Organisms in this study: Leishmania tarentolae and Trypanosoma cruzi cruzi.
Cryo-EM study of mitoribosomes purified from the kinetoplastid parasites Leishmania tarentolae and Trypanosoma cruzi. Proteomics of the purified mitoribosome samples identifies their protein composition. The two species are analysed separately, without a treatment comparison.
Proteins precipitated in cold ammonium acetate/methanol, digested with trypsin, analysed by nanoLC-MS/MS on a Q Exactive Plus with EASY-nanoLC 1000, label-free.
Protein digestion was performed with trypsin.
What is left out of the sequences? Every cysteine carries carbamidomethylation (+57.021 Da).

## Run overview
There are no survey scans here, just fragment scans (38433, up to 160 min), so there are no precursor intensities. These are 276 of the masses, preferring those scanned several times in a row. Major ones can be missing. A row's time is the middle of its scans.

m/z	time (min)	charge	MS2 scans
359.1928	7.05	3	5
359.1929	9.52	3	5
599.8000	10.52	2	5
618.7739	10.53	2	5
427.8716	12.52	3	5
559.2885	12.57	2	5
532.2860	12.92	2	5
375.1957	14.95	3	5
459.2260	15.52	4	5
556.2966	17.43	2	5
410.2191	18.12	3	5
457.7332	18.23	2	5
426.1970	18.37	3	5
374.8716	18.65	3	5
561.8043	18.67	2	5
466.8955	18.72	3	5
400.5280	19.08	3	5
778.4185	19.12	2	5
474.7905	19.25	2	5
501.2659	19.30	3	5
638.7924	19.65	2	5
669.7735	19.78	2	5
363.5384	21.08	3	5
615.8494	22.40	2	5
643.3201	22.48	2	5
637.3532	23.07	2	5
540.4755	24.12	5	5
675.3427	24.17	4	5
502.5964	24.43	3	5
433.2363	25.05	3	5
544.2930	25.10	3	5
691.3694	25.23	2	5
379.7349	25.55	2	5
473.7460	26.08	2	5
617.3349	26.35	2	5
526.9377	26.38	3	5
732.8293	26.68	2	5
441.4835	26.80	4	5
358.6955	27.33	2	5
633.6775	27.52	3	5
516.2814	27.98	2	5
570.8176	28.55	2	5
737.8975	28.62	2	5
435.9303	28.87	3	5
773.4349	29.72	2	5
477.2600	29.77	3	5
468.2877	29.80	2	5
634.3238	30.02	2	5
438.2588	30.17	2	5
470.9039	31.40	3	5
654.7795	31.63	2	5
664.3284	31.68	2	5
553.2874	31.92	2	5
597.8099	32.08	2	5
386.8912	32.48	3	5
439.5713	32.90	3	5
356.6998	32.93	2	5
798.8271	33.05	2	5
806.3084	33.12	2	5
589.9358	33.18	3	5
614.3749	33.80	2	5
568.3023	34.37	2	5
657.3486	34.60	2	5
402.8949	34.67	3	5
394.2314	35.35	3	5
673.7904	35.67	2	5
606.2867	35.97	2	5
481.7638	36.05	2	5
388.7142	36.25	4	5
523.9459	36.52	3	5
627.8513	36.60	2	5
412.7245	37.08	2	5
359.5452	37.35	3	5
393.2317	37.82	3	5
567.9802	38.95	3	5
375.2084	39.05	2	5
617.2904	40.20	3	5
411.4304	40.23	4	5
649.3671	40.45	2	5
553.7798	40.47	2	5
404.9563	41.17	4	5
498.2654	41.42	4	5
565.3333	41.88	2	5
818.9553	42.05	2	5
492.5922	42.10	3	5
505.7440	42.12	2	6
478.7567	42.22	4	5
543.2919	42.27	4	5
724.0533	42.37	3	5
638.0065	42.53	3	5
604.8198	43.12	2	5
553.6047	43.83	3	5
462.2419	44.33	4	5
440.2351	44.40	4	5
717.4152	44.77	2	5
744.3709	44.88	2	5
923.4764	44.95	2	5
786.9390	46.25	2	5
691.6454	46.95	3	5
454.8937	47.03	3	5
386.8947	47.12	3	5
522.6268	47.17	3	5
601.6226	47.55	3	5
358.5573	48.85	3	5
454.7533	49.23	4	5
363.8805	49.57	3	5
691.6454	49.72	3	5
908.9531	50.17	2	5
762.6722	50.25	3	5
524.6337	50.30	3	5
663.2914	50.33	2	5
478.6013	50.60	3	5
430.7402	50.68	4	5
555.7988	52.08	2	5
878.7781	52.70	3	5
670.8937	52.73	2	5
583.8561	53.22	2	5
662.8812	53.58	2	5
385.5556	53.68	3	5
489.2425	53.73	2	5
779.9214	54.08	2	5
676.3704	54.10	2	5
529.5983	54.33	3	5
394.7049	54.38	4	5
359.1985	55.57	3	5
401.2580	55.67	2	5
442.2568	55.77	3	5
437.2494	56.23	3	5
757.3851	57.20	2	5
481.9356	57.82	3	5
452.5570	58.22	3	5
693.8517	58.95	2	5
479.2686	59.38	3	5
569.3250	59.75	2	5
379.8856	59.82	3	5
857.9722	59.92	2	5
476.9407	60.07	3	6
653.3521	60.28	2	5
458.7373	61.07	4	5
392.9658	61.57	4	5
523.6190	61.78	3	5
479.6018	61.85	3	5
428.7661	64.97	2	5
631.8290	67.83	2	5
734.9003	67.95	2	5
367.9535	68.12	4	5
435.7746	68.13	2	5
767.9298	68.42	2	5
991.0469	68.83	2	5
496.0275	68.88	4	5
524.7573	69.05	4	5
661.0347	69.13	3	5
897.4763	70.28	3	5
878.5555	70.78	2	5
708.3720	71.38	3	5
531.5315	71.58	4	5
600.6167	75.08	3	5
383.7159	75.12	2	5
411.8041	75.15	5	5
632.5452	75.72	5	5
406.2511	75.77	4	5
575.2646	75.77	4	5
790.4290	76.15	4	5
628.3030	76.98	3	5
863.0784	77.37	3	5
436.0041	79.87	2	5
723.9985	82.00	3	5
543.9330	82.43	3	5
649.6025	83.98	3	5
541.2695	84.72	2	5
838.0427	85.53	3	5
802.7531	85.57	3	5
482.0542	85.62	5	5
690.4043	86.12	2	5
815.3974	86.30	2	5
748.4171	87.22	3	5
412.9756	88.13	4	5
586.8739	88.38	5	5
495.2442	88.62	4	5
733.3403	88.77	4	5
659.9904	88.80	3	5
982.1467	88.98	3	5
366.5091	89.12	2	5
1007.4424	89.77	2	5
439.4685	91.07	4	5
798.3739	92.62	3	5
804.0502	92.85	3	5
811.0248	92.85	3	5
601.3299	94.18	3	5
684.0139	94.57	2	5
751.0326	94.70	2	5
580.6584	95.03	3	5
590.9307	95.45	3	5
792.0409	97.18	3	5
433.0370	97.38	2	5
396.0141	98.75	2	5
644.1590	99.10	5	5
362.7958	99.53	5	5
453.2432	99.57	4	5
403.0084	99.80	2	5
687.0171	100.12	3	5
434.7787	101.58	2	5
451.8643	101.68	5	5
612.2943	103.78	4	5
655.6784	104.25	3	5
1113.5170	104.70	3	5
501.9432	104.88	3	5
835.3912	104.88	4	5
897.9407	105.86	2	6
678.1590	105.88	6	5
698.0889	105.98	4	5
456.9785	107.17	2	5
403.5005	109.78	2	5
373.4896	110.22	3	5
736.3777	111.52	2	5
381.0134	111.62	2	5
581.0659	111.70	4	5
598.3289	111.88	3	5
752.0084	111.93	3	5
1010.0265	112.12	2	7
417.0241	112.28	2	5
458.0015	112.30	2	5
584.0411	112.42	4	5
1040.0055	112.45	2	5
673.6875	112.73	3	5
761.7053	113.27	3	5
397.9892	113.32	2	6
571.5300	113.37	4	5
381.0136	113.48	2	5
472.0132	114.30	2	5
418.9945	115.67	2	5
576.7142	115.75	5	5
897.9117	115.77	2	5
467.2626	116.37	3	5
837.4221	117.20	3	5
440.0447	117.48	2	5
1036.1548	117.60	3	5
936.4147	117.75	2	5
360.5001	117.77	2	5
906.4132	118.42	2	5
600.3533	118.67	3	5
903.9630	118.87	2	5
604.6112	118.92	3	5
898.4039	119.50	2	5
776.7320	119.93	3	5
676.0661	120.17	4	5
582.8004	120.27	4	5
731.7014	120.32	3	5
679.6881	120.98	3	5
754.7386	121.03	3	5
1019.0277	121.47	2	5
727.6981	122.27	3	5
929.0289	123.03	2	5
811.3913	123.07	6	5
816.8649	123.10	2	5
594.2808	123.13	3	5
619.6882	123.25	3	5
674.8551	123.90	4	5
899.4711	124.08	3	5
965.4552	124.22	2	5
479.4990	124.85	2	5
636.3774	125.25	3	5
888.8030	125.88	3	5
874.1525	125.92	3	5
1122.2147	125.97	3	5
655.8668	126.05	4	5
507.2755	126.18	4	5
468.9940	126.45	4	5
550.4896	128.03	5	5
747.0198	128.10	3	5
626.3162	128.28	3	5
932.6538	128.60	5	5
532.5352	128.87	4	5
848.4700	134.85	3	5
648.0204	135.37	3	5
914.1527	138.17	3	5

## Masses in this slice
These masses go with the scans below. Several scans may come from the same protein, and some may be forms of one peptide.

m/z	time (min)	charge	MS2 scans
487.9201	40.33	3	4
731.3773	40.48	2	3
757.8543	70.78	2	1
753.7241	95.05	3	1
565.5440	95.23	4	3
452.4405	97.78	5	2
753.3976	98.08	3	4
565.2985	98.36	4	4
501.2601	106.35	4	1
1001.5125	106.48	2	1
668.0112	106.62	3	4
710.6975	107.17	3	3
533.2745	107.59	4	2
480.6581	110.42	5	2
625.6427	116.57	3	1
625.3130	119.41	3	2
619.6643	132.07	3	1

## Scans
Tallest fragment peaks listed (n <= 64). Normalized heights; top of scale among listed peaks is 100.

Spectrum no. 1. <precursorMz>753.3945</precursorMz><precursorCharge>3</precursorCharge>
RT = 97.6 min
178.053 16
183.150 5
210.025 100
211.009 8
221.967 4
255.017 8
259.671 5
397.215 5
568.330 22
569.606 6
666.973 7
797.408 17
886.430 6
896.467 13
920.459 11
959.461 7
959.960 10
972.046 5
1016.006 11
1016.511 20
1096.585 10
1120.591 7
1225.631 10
Annotation:
y4+	568.330
y6+ +ND	797.408
y7+ +V	896.467
y9+ +SI	1096.585
y10+ +E	1225.631
y16++	959.461
y17++ +L	1016.006
b8+	920.459
b9-NH3+	1016.511
y16++ M+1	959.960
Peptide call: KVLFCSGQIESIVNDHRQK
Match probability: 0.90
Source protein: Transketolase-like pyrimidine-binding domain-containing protein (ECC02_003655, A0A7J6YAD1, Trypanosoma cruzi)

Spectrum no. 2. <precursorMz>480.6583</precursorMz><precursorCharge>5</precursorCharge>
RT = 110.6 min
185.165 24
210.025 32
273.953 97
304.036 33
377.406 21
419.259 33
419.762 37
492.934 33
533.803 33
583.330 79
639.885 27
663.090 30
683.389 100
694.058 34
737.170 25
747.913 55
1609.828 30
Annotation:
y6++	419.259
y8++ +ND	533.803
y9++ +V	583.330
y10++ +I	639.885
y11++ +S	683.389
y12++ +E	747.913
a2+	185.165
Peptide call: VLFCSGQIESIVNDHRQKLR
Match probability: 0.90
Source protein: Transketolase-like pyrimidine-binding domain-containing protein (ECC02_003655, A0A7J6YAD1, Trypanosoma cruzi)

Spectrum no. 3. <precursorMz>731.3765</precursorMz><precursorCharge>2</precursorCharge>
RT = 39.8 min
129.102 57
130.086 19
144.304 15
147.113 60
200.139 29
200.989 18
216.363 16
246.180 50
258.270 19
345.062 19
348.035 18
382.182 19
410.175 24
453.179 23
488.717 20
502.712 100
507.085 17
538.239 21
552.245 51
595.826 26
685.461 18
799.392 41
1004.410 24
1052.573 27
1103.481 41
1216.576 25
Annotation:
y1+ +K	147.113
y2+ +V	246.180
y10+	1052.573
b4+	410.175
b6+ +GA	538.239
b9++ +HDD	453.179
b10+ +V	1004.410
b10++	502.712
b11+ +V	1103.481
b11++	552.245
b12+ +L	1216.576
y1-H2O+	129.102
y1-NH3+	130.086
a4+	382.182
Peptide call: ASNHGAHDDVVLVK
Match probability: 0.99
Source protein: Transketolase-like pyrimidine-binding domain-containing protein (ECC02_003655, A0A7J6YAD1, Trypanosoma cruzi)

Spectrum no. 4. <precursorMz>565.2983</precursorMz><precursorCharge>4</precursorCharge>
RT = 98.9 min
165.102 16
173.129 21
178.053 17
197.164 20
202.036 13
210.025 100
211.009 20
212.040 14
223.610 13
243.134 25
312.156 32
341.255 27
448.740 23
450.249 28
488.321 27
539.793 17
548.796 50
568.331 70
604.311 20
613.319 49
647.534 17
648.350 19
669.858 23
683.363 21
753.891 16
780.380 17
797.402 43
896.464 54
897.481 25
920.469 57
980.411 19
The same neutral mass as scan 1, in a different charge state. Recurring here: that scan's b8+, y4+, y6+ and y7+.
Annotation:
y4+	568.331
y5+ +D	683.363
y6+ +N	797.402
y7+ +V	896.464
y7++	448.740
y9++ +SI	548.796
y10++ +E	613.319
y11++ +I	669.858
b3+ +KVL	341.255
b4+ +F	488.321
b5+ +C	648.350
b8+ +SGQ	920.469
y6-NH3+	780.380
y9-H2O++	539.793
y10-H2O++	604.311
y13-NH3++	753.891
IE internal	243.134
Peptide call: KVLFCSGQIESIVNDHRQK
Match probability: 0.99
Source protein: Transketolase-like pyrimidine-binding domain-containing protein (ECC02_003655, A0A7J6YAD1, Trypanosoma cruzi)

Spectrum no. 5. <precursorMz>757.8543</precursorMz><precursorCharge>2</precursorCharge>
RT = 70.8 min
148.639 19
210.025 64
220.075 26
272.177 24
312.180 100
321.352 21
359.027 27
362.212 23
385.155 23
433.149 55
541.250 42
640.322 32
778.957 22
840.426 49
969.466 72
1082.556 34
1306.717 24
Annotation:
y2+ +HR	312.180
y4+ +ND	541.250
y5+ +V	640.322
y7+ +SI	840.426
y8+ +E	969.466
y9+ +I	1082.556
b4+	433.149
a2+	220.075
Peptide call: CSGQIESIVNDHR
Match probability: 0.99
Source protein: Transketolase-like pyrimidine-binding domain-containing protein (ECC02_003655, A0A7J6YAD1, Trypanosoma cruzi)

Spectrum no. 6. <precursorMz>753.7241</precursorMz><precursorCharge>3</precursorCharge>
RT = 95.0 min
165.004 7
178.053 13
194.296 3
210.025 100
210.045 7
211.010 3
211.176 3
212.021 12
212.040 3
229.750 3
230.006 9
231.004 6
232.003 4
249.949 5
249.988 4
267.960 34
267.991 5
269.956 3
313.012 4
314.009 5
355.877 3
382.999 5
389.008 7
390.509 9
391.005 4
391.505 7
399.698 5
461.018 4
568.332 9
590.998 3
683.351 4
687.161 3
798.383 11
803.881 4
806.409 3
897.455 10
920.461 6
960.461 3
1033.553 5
Relative to scan 4, the neutral mass is about 0.99 Da heavier. Shared peaks include scan 4's b8+, y4+ and y5+. Shifted by that mass: that scan's y6+ to 798.383, y7+ to 897.455.
Annotation:
y4+	568.332
y5+ +D	683.351
y6+ +N[Deamidated]	798.383
y6++	399.698
y7+ +V	897.455
y14++	806.409
b8+	920.461
b9+ +I	1033.553
Peptide call: KVLFCSGQIESIVN[Deamidated]DHRQK
Match probability: 0.90
Source protein: Transketolase-like pyrimidine-binding domain-containing protein (ECC02_003655, A0A7J6YAD1, Trypanosoma cruzi)

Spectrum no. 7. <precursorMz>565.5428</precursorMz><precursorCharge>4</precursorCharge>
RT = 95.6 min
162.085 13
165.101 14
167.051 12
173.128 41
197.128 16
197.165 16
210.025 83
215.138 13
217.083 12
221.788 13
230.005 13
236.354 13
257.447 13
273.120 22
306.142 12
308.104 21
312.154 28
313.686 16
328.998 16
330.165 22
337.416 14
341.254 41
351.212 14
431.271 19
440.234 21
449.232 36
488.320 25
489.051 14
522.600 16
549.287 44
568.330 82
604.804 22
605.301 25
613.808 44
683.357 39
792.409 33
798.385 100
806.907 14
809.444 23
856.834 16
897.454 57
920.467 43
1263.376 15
Same neutral mass as scan 6, at another charge. The peaks in common include scan 6's b8+, y4+, y5+, y6+ and y7+.
Annotation:
y3+ +RQK	431.271
y4+ +H	568.330
y5+ +D	683.357
y6+ +N[Deamidated]	798.385
y7+ +V	897.454
y7++	449.232
y9++ +SI	549.287
y10++ +E	613.808
b3+ +KVL	341.254
b4+ +F	488.320
b7+ +CSG	792.409
b8+ +Q	920.467
y10-H2O++	604.804
y10-NH3++	605.301
ES internal	217.083
SGQ internal	273.120
FC internal	308.104
IES-H2O internal	312.154
IES internal	330.165
Peptide call: KVLFCSGQIESIVN[Deamidated]DHRQK
Match probability: 0.99
Source protein: Transketolase-like pyrimidine-binding domain-containing protein (ECC02_003655, A0A7J6YAD1, Trypanosoma cruzi)

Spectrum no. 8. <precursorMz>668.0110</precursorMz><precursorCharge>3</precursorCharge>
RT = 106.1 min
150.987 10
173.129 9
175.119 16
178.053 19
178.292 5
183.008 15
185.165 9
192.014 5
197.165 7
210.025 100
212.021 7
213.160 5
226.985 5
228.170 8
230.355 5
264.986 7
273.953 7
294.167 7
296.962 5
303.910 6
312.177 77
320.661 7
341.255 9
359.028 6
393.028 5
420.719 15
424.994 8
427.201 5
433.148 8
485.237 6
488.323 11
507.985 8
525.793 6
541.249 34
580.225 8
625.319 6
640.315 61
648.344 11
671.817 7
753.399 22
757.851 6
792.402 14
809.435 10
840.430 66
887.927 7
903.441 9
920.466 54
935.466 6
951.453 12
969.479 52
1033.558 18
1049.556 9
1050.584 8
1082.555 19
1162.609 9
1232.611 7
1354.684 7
Relative to scan 1, the neutral mass is about 256.15 Da lighter. Recurring here: scan 1's b8+. Shifted by that mass: that scan's y4+ to 312.177 (y2+ here), y6+ to 541.249 (y4+ here), y7+ to 640.315 (y5+ here), y9+ to 840.430 (y7+ here), y10+ to 969.479 (y8+ here).
Annotation:
y1+ +R	175.119
y2+ +H	312.177
y3+ +D	427.201
y4+ +N	541.249
y5+ +V	640.315
y5++	320.661
y6+ +I	753.399
y7+ +S	840.430
y7++	420.719
y8+ +E	969.479
y8++	485.237
y9+ +I	1082.555
y12+ +SGQ	1354.684
y13++ +C	757.851
y15++ +LF	887.927
b2+ +KV	228.170
b3+ +L	341.255
b4+ +F	488.323
b5+ +C	648.344
b7+ +SG	792.402
b8+ +Q	920.466
b9+ +I	1033.558
b11++ +ES	625.319
y2-H2O+	294.167
y8-H2O+	951.453
b8-NH3+	903.441
b11-NH3+	1232.611
VL-CO internal	185.165
VL internal	213.160
CSGQ internal	433.148
Peptide call: KVLFCSGQIESIVNDHR
Match probability: 0.99
Source protein: Transketolase-like pyrimidine-binding domain-containing protein (ECC02_003655, A0A7J6YAD1, Trypanosoma cruzi)

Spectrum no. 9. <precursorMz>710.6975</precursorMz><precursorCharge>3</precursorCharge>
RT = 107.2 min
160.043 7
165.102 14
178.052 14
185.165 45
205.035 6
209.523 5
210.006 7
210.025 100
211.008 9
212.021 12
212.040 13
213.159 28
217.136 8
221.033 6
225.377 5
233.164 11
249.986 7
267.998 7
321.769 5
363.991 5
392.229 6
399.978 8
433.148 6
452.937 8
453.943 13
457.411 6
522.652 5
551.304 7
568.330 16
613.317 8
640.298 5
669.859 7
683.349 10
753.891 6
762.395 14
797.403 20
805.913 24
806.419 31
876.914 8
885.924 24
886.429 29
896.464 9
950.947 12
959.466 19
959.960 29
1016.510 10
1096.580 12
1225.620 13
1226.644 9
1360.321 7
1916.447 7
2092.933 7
Relative to scan 1, the neutral mass is about 128.09 Da lighter. Recurring here: scan 1's y4+, y6+, y7+, y9+, y10+ and y16++.
Annotation:
y4+	568.330
y5+ +D	683.349
y6+ +N	797.403
y7+ +V	896.464
y9+ +SI	1096.580
y10+ +E	1225.620
y10++	613.317
y11++ +I	669.859
y13++ +GQ	762.395
y14++ +S	805.913
y15++ +C	885.924
y16++ +F	959.466
b2+ +VL	213.159
y4-NH3+	551.304
y13-NH3++	753.891
y15-H2O++	876.914
y16-NH3++	950.947
a2+	185.165
CSGQ internal	433.148
y14++ M+1	806.419
y15++ M+1	886.429
y16++ M+1	959.960
Peptide call: VLFCSGQIESIVNDHRQK
Match probability: 0.99
Source protein: Transketolase-like pyrimidine-binding domain-containing protein (ECC02_003655, A0A7J6YAD1, Trypanosoma cruzi)

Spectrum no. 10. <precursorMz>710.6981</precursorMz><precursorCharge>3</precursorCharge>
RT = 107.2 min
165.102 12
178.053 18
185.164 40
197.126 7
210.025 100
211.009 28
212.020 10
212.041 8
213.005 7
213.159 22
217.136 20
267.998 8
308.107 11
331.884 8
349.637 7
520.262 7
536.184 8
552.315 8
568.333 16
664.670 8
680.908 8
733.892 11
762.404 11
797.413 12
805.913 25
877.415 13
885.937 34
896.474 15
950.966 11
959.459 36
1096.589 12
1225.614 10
Same precursor as scan 9 and at about the same time. Recurring here: scan 9's y4+, y6+, y7+, y9+, y13++, y14++, y15++ and y16++.
Annotation:
y4+	568.333
y6+ +ND	797.413
y7+ +V	896.474
y9+ +SI	1096.589
y12++ +QIE	733.892
y13++ +G	762.404
y14++ +S	805.913
y15++ +C	885.937
y16++ +F	959.459
b2+ +VL	213.159
b4+ +FC	520.262
y15-NH3++	877.415
y16-NH3++	950.966
a2+	185.164
FC internal	308.107
Peptide call: VLFCSGQIESIVNDHRQK
Match probability: 0.99
Source protein: Transketolase-like pyrimidine-binding domain-containing protein (ECC02_003655, A0A7J6YAD1, Trypanosoma cruzi)

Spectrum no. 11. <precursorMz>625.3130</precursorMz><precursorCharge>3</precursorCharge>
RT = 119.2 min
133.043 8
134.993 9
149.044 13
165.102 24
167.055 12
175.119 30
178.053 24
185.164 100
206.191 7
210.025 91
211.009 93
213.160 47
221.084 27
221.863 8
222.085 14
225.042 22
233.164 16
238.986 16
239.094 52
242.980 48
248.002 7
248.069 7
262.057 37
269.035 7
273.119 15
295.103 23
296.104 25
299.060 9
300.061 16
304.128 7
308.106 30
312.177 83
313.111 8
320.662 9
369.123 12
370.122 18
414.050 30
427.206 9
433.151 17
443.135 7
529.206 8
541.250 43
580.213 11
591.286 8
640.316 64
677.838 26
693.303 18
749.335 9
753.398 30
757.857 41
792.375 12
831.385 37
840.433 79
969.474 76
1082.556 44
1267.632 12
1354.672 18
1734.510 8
Against scan 8, the neutral mass is about 128.09 Da lighter. The peaks in common include that scan's y5+, y5++, y6+, y7+, y8+, y9+, y12+ and y13++. Moved by the same mass: scan 8's b3+ to 213.160 (b2+ here), b8+ to 792.375 (b7+ here).
Annotation:
y1+ +R	175.119
y2+ +H	312.177
y3+ +D	427.206
y4+ +N	541.250
y5+ +V	640.316
y5++	320.662
y6+ +I	753.398
y7+ +S	840.433
y8+ +E	969.474
y9+ +I	1082.556
y11+ +GQ	1267.632
y12+ +S	1354.672
y12++	677.838
y13++ +C	757.857
y14++ +F	831.385
b2+ +VL	213.160
b7+	792.375
y13-NH3++	749.335
a2+	185.164
CS internal	248.069
SGQ internal	273.119
FC internal	308.106
CSGQ internal	433.151
imm. C(cam)	133.043
Peptide call: VLFCSGQIESIVNDHR
Match probability: 0.99
Source protein: Transketolase-like pyrimidine-binding domain-containing protein (ECC02_003655, A0A7J6YAD1, Trypanosoma cruzi)

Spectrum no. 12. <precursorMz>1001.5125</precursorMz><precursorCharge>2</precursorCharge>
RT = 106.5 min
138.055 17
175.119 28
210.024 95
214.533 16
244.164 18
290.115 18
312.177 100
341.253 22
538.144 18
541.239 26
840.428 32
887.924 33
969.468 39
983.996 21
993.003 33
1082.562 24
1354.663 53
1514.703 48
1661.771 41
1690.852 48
The same neutral mass as scan 8, at another charge and at about the same time. The peaks in common include that scan's y1+, y2+, y4+, y7+, y8+, y9+, y12+ and y15++.
Annotation:
y1+ +R	175.119
y2+ +H	312.177
y4+ +ND	541.239
y7+ +SIV	840.428
y8+ +E	969.468
y9+ +I	1082.562
y12+ +SGQ	1354.663
y13+ +C	1514.703
y14+ +F	1661.771
y15++ +L	887.924
b3+ +KVL	341.253
b15+	1690.852
p-NH3++	993.003
Peptide call: KVLFCSGQIESIVNDHR
Match probability: 0.99
Source protein: Transketolase-like pyrimidine-binding domain-containing protein (ECC02_003655, A0A7J6YAD1, Trypanosoma cruzi)

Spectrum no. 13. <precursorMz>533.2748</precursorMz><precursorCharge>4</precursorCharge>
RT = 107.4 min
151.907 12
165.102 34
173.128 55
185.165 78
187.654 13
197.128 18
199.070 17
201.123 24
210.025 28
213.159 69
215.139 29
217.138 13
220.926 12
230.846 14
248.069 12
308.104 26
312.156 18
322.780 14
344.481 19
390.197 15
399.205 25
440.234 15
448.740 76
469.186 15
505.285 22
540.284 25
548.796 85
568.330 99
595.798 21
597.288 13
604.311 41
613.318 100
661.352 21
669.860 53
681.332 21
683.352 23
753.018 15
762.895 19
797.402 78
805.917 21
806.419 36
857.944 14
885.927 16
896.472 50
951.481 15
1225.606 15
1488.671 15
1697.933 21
Same neutral mass as scan 9, at another charge and at about the same time. Shared peaks include that scan's y4+, y5+, y6+, y7+, y10++, y11++, y14++ and y15++.
Annotation:
y4+	568.330
y5+ +D	683.352
y6+ +N	797.402
y6++	399.205
y7+ +V	896.472
y7++	448.740
y8++ +I	505.285
y9++ +S	548.796
y10++ +E	613.318
y11++ +I	669.860
y14++ +SGQ	805.917
y15++ +C	885.927
b2+ +VL	213.159
y6-H2O++	390.197
y9-NH3++	540.284
y10-H2O++	604.311
y11-NH3++	661.352
a2+	185.165
SI-CO internal	173.128
SI internal	201.123
CS internal	248.069
FC internal	308.104
y14++ M+1	806.419
Peptide call: VLFCSGQIESIVNDHRQK
Match probability: 0.99
Source protein: Transketolase-like pyrimidine-binding domain-containing protein (ECC02_003655, A0A7J6YAD1, Trypanosoma cruzi)

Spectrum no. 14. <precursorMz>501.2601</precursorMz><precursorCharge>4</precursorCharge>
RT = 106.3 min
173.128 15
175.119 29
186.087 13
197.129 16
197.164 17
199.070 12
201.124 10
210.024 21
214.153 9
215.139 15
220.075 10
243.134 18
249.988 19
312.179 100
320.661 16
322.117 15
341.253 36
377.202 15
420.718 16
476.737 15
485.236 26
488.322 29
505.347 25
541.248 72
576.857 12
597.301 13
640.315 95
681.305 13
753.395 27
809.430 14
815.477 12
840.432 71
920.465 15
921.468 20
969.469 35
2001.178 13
The same neutral mass as scan 8, at another charge and at about the same time. Shared peaks include scan 8's y4+, y5+, y5++, y6+, y7+, y7++, y8+ and y8++.
Annotation:
y1+ +R	175.119
y2+ +H	312.179
y4+ +ND	541.248
y5+ +V	640.315
y5++	320.661
y6+ +I	753.395
y6++	377.202
y7+ +S	840.432
y7++	420.718
y8+ +E	969.469
y8++	485.236
b3+ +KVL	341.253
b4+ +F	488.322
b8+	920.465
y10-NH3++	597.301
SI-CO internal	173.128
GQ internal	186.087
SI internal	201.124
IE-CO internal	215.139
IE internal	243.134
Peptide call: KVLFCSGQIESIVNDHR
Match probability: 0.99
Source protein: Transketolase-like pyrimidine-binding domain-containing protein (ECC02_003655, A0A7J6YAD1, Trypanosoma cruzi)

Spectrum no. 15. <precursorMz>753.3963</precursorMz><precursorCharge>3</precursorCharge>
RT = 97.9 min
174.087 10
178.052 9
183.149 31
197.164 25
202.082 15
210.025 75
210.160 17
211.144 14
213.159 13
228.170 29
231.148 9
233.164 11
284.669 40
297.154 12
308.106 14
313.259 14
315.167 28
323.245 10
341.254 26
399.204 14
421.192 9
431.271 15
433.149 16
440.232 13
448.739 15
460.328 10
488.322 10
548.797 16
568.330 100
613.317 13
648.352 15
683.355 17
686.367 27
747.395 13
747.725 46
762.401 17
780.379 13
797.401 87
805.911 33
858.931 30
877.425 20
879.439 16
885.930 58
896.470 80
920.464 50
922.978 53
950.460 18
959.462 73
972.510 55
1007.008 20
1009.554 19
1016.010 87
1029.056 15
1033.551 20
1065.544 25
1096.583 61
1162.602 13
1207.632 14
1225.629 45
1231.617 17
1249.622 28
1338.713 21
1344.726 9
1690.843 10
The same neutral mass as scan 4, in a different charge state. Shared peaks include that scan's b8+, y4+, y5+, y6+, y7+, y7++, y9++ and y10++.
Annotation:
y3+ +RQK	431.271
y4+ +H	568.330
y4++	284.669
y5+ +D	683.355
y6+ +N	797.401
y6++	399.204
y7+ +V	896.470
y7++	448.739
y8+ +I	1009.554
y9+ +S	1096.583
y9++	548.797
y10+ +E	1225.629
y10++	613.317
y11+ +I	1338.713
y13++ +GQ	762.401
y14++ +S	805.911
y15++ +C	885.930
y16++ +F	959.462
y17++ +L	1016.010
y18++ +V	1065.544
b2+ +KV	228.170
b3+ +L	341.254
b4+ +F	488.322
b5+ +C	648.352
b8+ +SGQ	920.464
b9+ +I	1033.551
b10+ +E	1162.602
b11+ +S	1249.622
b15+	1690.843
y6-NH3+	780.379
y7-NH3+	879.439
y15-NH3++	877.425
y16-H2O++	950.460
y17-H2O++	1007.008
b2-H2O+	210.160
b2-NH3+	211.144
b3-H2O+	323.245
b11-H2O+	1231.617
a3+	313.259
a4+	460.328
p-H2O+++	747.395
p-NH3+++	747.725
VL internal	213.159
FC internal	308.106
LFC internal	421.192
CSGQ internal	433.149
Peptide call: KVLFCSGQIESIVNDHRQK
Match probability: 0.99
Source protein: Transketolase-like pyrimidine-binding domain-containing protein (ECC02_003655, A0A7J6YAD1, Trypanosoma cruzi)

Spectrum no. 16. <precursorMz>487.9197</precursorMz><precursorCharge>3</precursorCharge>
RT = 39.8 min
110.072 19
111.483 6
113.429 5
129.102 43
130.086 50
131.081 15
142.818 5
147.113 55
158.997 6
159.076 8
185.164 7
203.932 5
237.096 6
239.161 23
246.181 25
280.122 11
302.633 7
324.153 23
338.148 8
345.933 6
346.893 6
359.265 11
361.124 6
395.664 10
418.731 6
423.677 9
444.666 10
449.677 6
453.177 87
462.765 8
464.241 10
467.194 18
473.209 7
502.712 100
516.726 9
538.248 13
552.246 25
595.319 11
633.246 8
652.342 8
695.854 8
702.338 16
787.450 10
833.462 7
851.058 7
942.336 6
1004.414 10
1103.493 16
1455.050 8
Same neutral mass as scan 3, in a different charge state and at about the same time. The peaks in common include that scan's b9++, b10+, b10++, b11+, b11++, y1+ and y2+.
Annotation:
y1+ +K	147.113
y2+ +V	246.181
y3+ +L	359.265
y7+	787.450
y8++ +H	462.765
y11++ +HGA	595.319
y12++ +N	652.342
y13++ +S	695.854
y13+++	464.241
b2+ +AS	159.076
b5+ +NHG	467.194
b7++ +AH	338.148
b8++ +D	395.664
b9++ +D	453.177
b10+ +V	1004.414
b10++	502.712
b11+ +V	1103.493
b11++	552.246
y1-H2O+	129.102
y1-NH3+	130.086
b9-NH3++	444.666
a2+	131.081
imm. H	110.072
Peptide call: ASNHGAHDDVVLVK
Match probability: 0.99
Source protein: Transketolase-like pyrimidine-binding domain-containing protein (ECC02_003655, A0A7J6YAD1, Trypanosoma cruzi)

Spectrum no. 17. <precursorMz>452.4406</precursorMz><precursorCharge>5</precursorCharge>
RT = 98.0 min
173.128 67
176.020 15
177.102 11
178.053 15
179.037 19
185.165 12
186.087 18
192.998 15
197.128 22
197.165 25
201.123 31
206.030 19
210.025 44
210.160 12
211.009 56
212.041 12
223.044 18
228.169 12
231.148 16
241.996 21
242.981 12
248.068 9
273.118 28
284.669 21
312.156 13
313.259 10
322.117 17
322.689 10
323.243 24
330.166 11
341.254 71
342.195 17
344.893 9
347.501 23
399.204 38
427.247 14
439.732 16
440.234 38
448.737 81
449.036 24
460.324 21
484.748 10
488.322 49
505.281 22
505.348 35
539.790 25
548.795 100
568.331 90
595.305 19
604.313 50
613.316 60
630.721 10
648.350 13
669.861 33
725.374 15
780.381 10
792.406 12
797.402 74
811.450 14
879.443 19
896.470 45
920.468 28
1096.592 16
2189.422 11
The same neutral mass as scan 15, in a different charge state and at about the same time. The peaks in common include that scan's y4++, y6+, y6++, y7+, y7++, y9+, y9++ and y10++.
Annotation:
y4+	568.331
y4++	284.669
y6+ +ND	797.402
y6++	399.204
y7+ +V	896.470
y7++	448.737
y8++ +I	505.281
y9+ +S	1096.592
y9++	548.795
y10++ +E	613.316
y11++ +I	669.861
b2+ +KV	228.169
b3+ +L	341.254
b4+ +F	488.322
b5+ +C	648.350
b7+ +SG	792.406
b8+ +Q	920.468
y6-NH3+	780.381
y7-NH3+	879.443
y7-H2O++	439.732
y9-H2O++	539.790
y10-H2O++	604.313
y12-NH3++	725.374
b2-H2O+	210.160
b3-H2O+	323.243
a3+	313.259
p-NH3^5	449.036
SI-CO internal	173.128
GQ internal	186.087
SI internal	201.123
CS internal	248.068
SGQ internal	273.118
IES-H2O internal	312.156
IES internal	330.166
Peptide call: KVLFCSGQIESIVNDHRQK
Match probability: 0.99
Source protein: Transketolase-like pyrimidine-binding domain-containing protein (ECC02_003655, A0A7J6YAD1, Trypanosoma cruzi)

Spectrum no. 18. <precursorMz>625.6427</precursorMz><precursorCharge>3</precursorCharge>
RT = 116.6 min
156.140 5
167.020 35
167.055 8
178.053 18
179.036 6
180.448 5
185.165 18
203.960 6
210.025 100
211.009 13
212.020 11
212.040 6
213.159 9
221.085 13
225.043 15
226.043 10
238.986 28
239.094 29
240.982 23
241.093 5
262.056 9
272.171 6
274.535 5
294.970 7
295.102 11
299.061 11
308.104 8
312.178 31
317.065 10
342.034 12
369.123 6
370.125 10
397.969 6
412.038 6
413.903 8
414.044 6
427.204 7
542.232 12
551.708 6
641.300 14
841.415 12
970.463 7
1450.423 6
Compared with scan 11, the neutral mass is about 0.99 Da heavier. Recurring here: that scan's b2+, y2+ and y3+. Shifted by that mass: that scan's y4+ to 542.232, y5+ to 641.300, y7+ to 841.415, y8+ to 970.463.
Annotation:
y2+ +HR	312.178
y3+ +D	427.204
y4+ +N[Deamidated]	542.232
y5+ +V	641.300
y7+ +SI	841.415
y8+ +E	970.463
b2+ +VL	213.159
a2+	185.165
Peptide call: VLFCSGQIESIVN[Deamidated]DHR
Match probability: 0.90
Source protein: Transketolase-like pyrimidine-binding domain-containing protein (ECC02_003655, A0A7J6YAD1, Trypanosoma cruzi)

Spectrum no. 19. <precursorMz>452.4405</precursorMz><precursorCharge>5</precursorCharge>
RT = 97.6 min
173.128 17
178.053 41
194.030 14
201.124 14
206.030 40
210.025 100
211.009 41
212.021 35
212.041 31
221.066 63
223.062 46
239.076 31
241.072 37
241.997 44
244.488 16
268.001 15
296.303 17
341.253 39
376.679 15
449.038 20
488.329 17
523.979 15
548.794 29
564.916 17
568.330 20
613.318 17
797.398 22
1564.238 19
Same precursor as scan 17 and at about the same time. Recurring here: that scan's b3+, y4+, y6+, y9++ and y10++.
Annotation:
y4+	568.330
y6+ +ND	797.398
y9++ +SIV	548.794
y10++ +E	613.318
b3+ +KVL	341.253
p-NH3^5	449.038
Peptide call: KVLFCSGQIESIVNDHRQK
Match probability: 0.90
Source protein: Transketolase-like pyrimidine-binding domain-containing protein (ECC02_003655, A0A7J6YAD1, Trypanosoma cruzi)

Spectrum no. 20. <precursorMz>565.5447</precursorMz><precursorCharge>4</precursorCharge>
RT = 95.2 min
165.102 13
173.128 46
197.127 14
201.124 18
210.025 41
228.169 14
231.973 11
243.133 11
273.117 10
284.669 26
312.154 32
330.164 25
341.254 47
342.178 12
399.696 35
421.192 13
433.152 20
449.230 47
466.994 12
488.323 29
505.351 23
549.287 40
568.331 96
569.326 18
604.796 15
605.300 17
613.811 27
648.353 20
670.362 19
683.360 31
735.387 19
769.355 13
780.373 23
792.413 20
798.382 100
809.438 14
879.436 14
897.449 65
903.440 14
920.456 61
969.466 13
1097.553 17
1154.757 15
Same neutral mass as scan 6, in a different charge state and at about the same time. The peaks in common include scan 6's b8+, y4+, y5+, y6+, y6++ and y7+.
Annotation:
y4+	568.331
y4++	284.669
y5+ +D	683.360
y5++	342.178
y6+ +N[Deamidated]	798.382
y6++	399.696
y7+ +V	897.449
y7++	449.230
y9+ +SI	1097.553
y9++	549.287
y10++ +E	613.811
y11++ +I	670.362
b2+ +KV	228.169
b3+ +L	341.254
b4+ +F	488.323
b5+ +C	648.353
b6+ +S	735.387
b7+ +G	792.413
b8+ +Q	920.456
y6-H2O+	780.373
y7-H2O+	879.436
y10-H2O++	604.796
y10-NH3++	605.300
b8-NH3+	903.440
SI-CO internal	173.128
SI internal	201.124
IE internal	243.133
SGQ internal	273.117
IES-H2O internal	312.154
IES internal	330.164
LFC internal	421.192
CSGQ internal	433.152
Peptide call: KVLFCSGQIESIVN[Deamidated]DHRQK
Match probability: 0.99
Source protein: Transketolase-like pyrimidine-binding domain-containing protein (ECC02_003655, A0A7J6YAD1, Trypanosoma cruzi)

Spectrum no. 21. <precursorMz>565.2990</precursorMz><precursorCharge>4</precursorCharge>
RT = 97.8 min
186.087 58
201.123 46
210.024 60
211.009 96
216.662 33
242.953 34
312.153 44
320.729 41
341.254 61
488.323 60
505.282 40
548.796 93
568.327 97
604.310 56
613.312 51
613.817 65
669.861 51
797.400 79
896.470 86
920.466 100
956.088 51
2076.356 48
The same neutral mass as scan 15, at another charge and at about the same time. Recurring here: scan 15's b3+, b4+, b8+, y4+, y6+, y7+, y9++ and y10++.
Annotation:
y4+	568.327
y6+ +ND	797.400
y7+ +V	896.470
y8++ +I	505.282
y9++ +S	548.796
y10++ +E	613.312
y11++ +I	669.861
b3+ +KVL	341.254
b4+ +F	488.323
b8+	920.466
y10-H2O++	604.310
GQ internal	186.087
SI internal	201.123
y10++ M+1	613.817
Peptide call: KVLFCSGQIESIVNDHRQK
Match probability: 0.99
Source protein: Transketolase-like pyrimidine-binding domain-containing protein (ECC02_003655, A0A7J6YAD1, Trypanosoma cruzi)

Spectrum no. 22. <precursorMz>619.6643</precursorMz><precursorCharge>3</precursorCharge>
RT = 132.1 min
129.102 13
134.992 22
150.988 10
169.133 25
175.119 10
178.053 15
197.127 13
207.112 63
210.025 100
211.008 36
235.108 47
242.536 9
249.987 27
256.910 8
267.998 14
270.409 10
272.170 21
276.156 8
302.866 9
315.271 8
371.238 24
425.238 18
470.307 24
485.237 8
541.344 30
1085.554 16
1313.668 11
Annotation:
y1+ +R	175.119
y2+ +P	272.170
y3+ +V	371.238
y4+ +V	470.307
y5+ +A	541.344
y10+	1085.554
y12+ +ID	1313.668
b2+ +SF	235.108
a2+	207.112
PV-CO internal	169.133
PV internal	197.127
PVID internal	425.238
Peptide call: SFLPVIDTAENEAVVPR
Match probability: 0.99
Source protein: Transketolase-like pyrimidine-binding domain-containing protein (ECC02_003655, A0A7J6YAD1, Trypanosoma cruzi)

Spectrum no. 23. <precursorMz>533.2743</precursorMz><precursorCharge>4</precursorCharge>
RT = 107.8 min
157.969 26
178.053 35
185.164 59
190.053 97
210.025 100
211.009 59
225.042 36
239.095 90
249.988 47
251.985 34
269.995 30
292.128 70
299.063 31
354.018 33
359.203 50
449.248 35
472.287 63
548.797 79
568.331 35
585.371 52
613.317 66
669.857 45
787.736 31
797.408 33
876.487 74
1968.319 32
Same precursor as scan 13 and at about the same time. Shared peaks include that scan's y4+, y6+, y9++, y10++ and y11++.
Annotation:
y4+	568.331
y6+ +ND	797.408
y9++ +SIV	548.797
y10++ +E	613.317
y11++ +I	669.857
a2+	185.164
Peptide call: VLFCSGQIESIVNDHRQK
Match probability: 0.90
Source protein: Transketolase-like pyrimidine-binding domain-containing protein (ECC02_003655, A0A7J6YAD1, Trypanosoma cruzi)

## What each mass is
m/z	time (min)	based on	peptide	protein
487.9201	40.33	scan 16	ASNHGAHDDVVLVK	Transketolase-like pyrimidine-binding domain-containing protein (A0A7J6YAD1)
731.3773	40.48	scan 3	ASNHGAHDDVVLVK	Transketolase-like pyrimidine-binding domain-containing protein (A0A7J6YAD1)
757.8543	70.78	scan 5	CSGQIESIVNDHR	Transketolase-like pyrimidine-binding domain-containing protein (A0A7J6YAD1)
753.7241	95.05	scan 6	KVLFCSGQIESIVN[Deamidated]DHRQK	Transketolase-like pyrimidine-binding domain-containing protein (A0A7J6YAD1)
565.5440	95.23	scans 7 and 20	KVLFCSGQIESIVN[Deamidated]DHRQK	Transketolase-like pyrimidine-binding domain-containing protein (A0A7J6YAD1)
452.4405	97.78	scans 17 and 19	KVLFCSGQIESIVNDHRQK	Transketolase-like pyrimidine-binding domain-containing protein (A0A7J6YAD1)
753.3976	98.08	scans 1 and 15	KVLFCSGQIESIVNDHRQK	Transketolase-like pyrimidine-binding domain-containing protein (A0A7J6YAD1)
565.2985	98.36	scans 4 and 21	KVLFCSGQIESIVNDHRQK	Transketolase-like pyrimidine-binding domain-containing protein (A0A7J6YAD1)
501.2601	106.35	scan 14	KVLFCSGQIESIVNDHR	Transketolase-like pyrimidine-binding domain-containing protein (A0A7J6YAD1)
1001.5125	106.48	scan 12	KVLFCSGQIESIVNDHR	Transketolase-like pyrimidine-binding domain-containing protein (A0A7J6YAD1)
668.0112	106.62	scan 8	KVLFCSGQIESIVNDHR	Transketolase-like pyrimidine-binding domain-containing protein (A0A7J6YAD1)
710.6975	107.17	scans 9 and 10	VLFCSGQIESIVNDHRQK	Transketolase-like pyrimidine-binding domain-containing protein (A0A7J6YAD1)
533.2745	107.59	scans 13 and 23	VLFCSGQIESIVNDHRQK	Transketolase-like pyrimidine-binding domain-containing protein (A0A7J6YAD1)
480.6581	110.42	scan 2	VLFCSGQIESIVNDHRQKLR	Transketolase-like pyrimidine-binding domain-containing protein (A0A7J6YAD1)
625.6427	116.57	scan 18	VLFCSGQIESIVN[Deamidated]DHR	Transketolase-like pyrimidine-binding domain-containing protein (A0A7J6YAD1)
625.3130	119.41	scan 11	VLFCSGQIESIVNDHR	Transketolase-like pyrimidine-binding domain-containing protein (A0A7J6YAD1)
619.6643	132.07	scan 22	SFLPVIDTAENEAVVPR	Transketolase-like pyrimidine-binding domain-containing protein (A0A7J6YAD1)

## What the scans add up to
- Scans 1, 2, 3, 4, 5, 6, 7, 8, 9, 10, 11, 12, 13, 14, 15, 16, 17, 18, 19, 20, 21, 22 and 23: 8 peptides of Transketolase-like pyrimidine-binding domain-containing protein (ECC02_003655, A0A7J6YAD1, Trypanosoma cruzi). These scans cover residues 860-911 of its 1007 residues.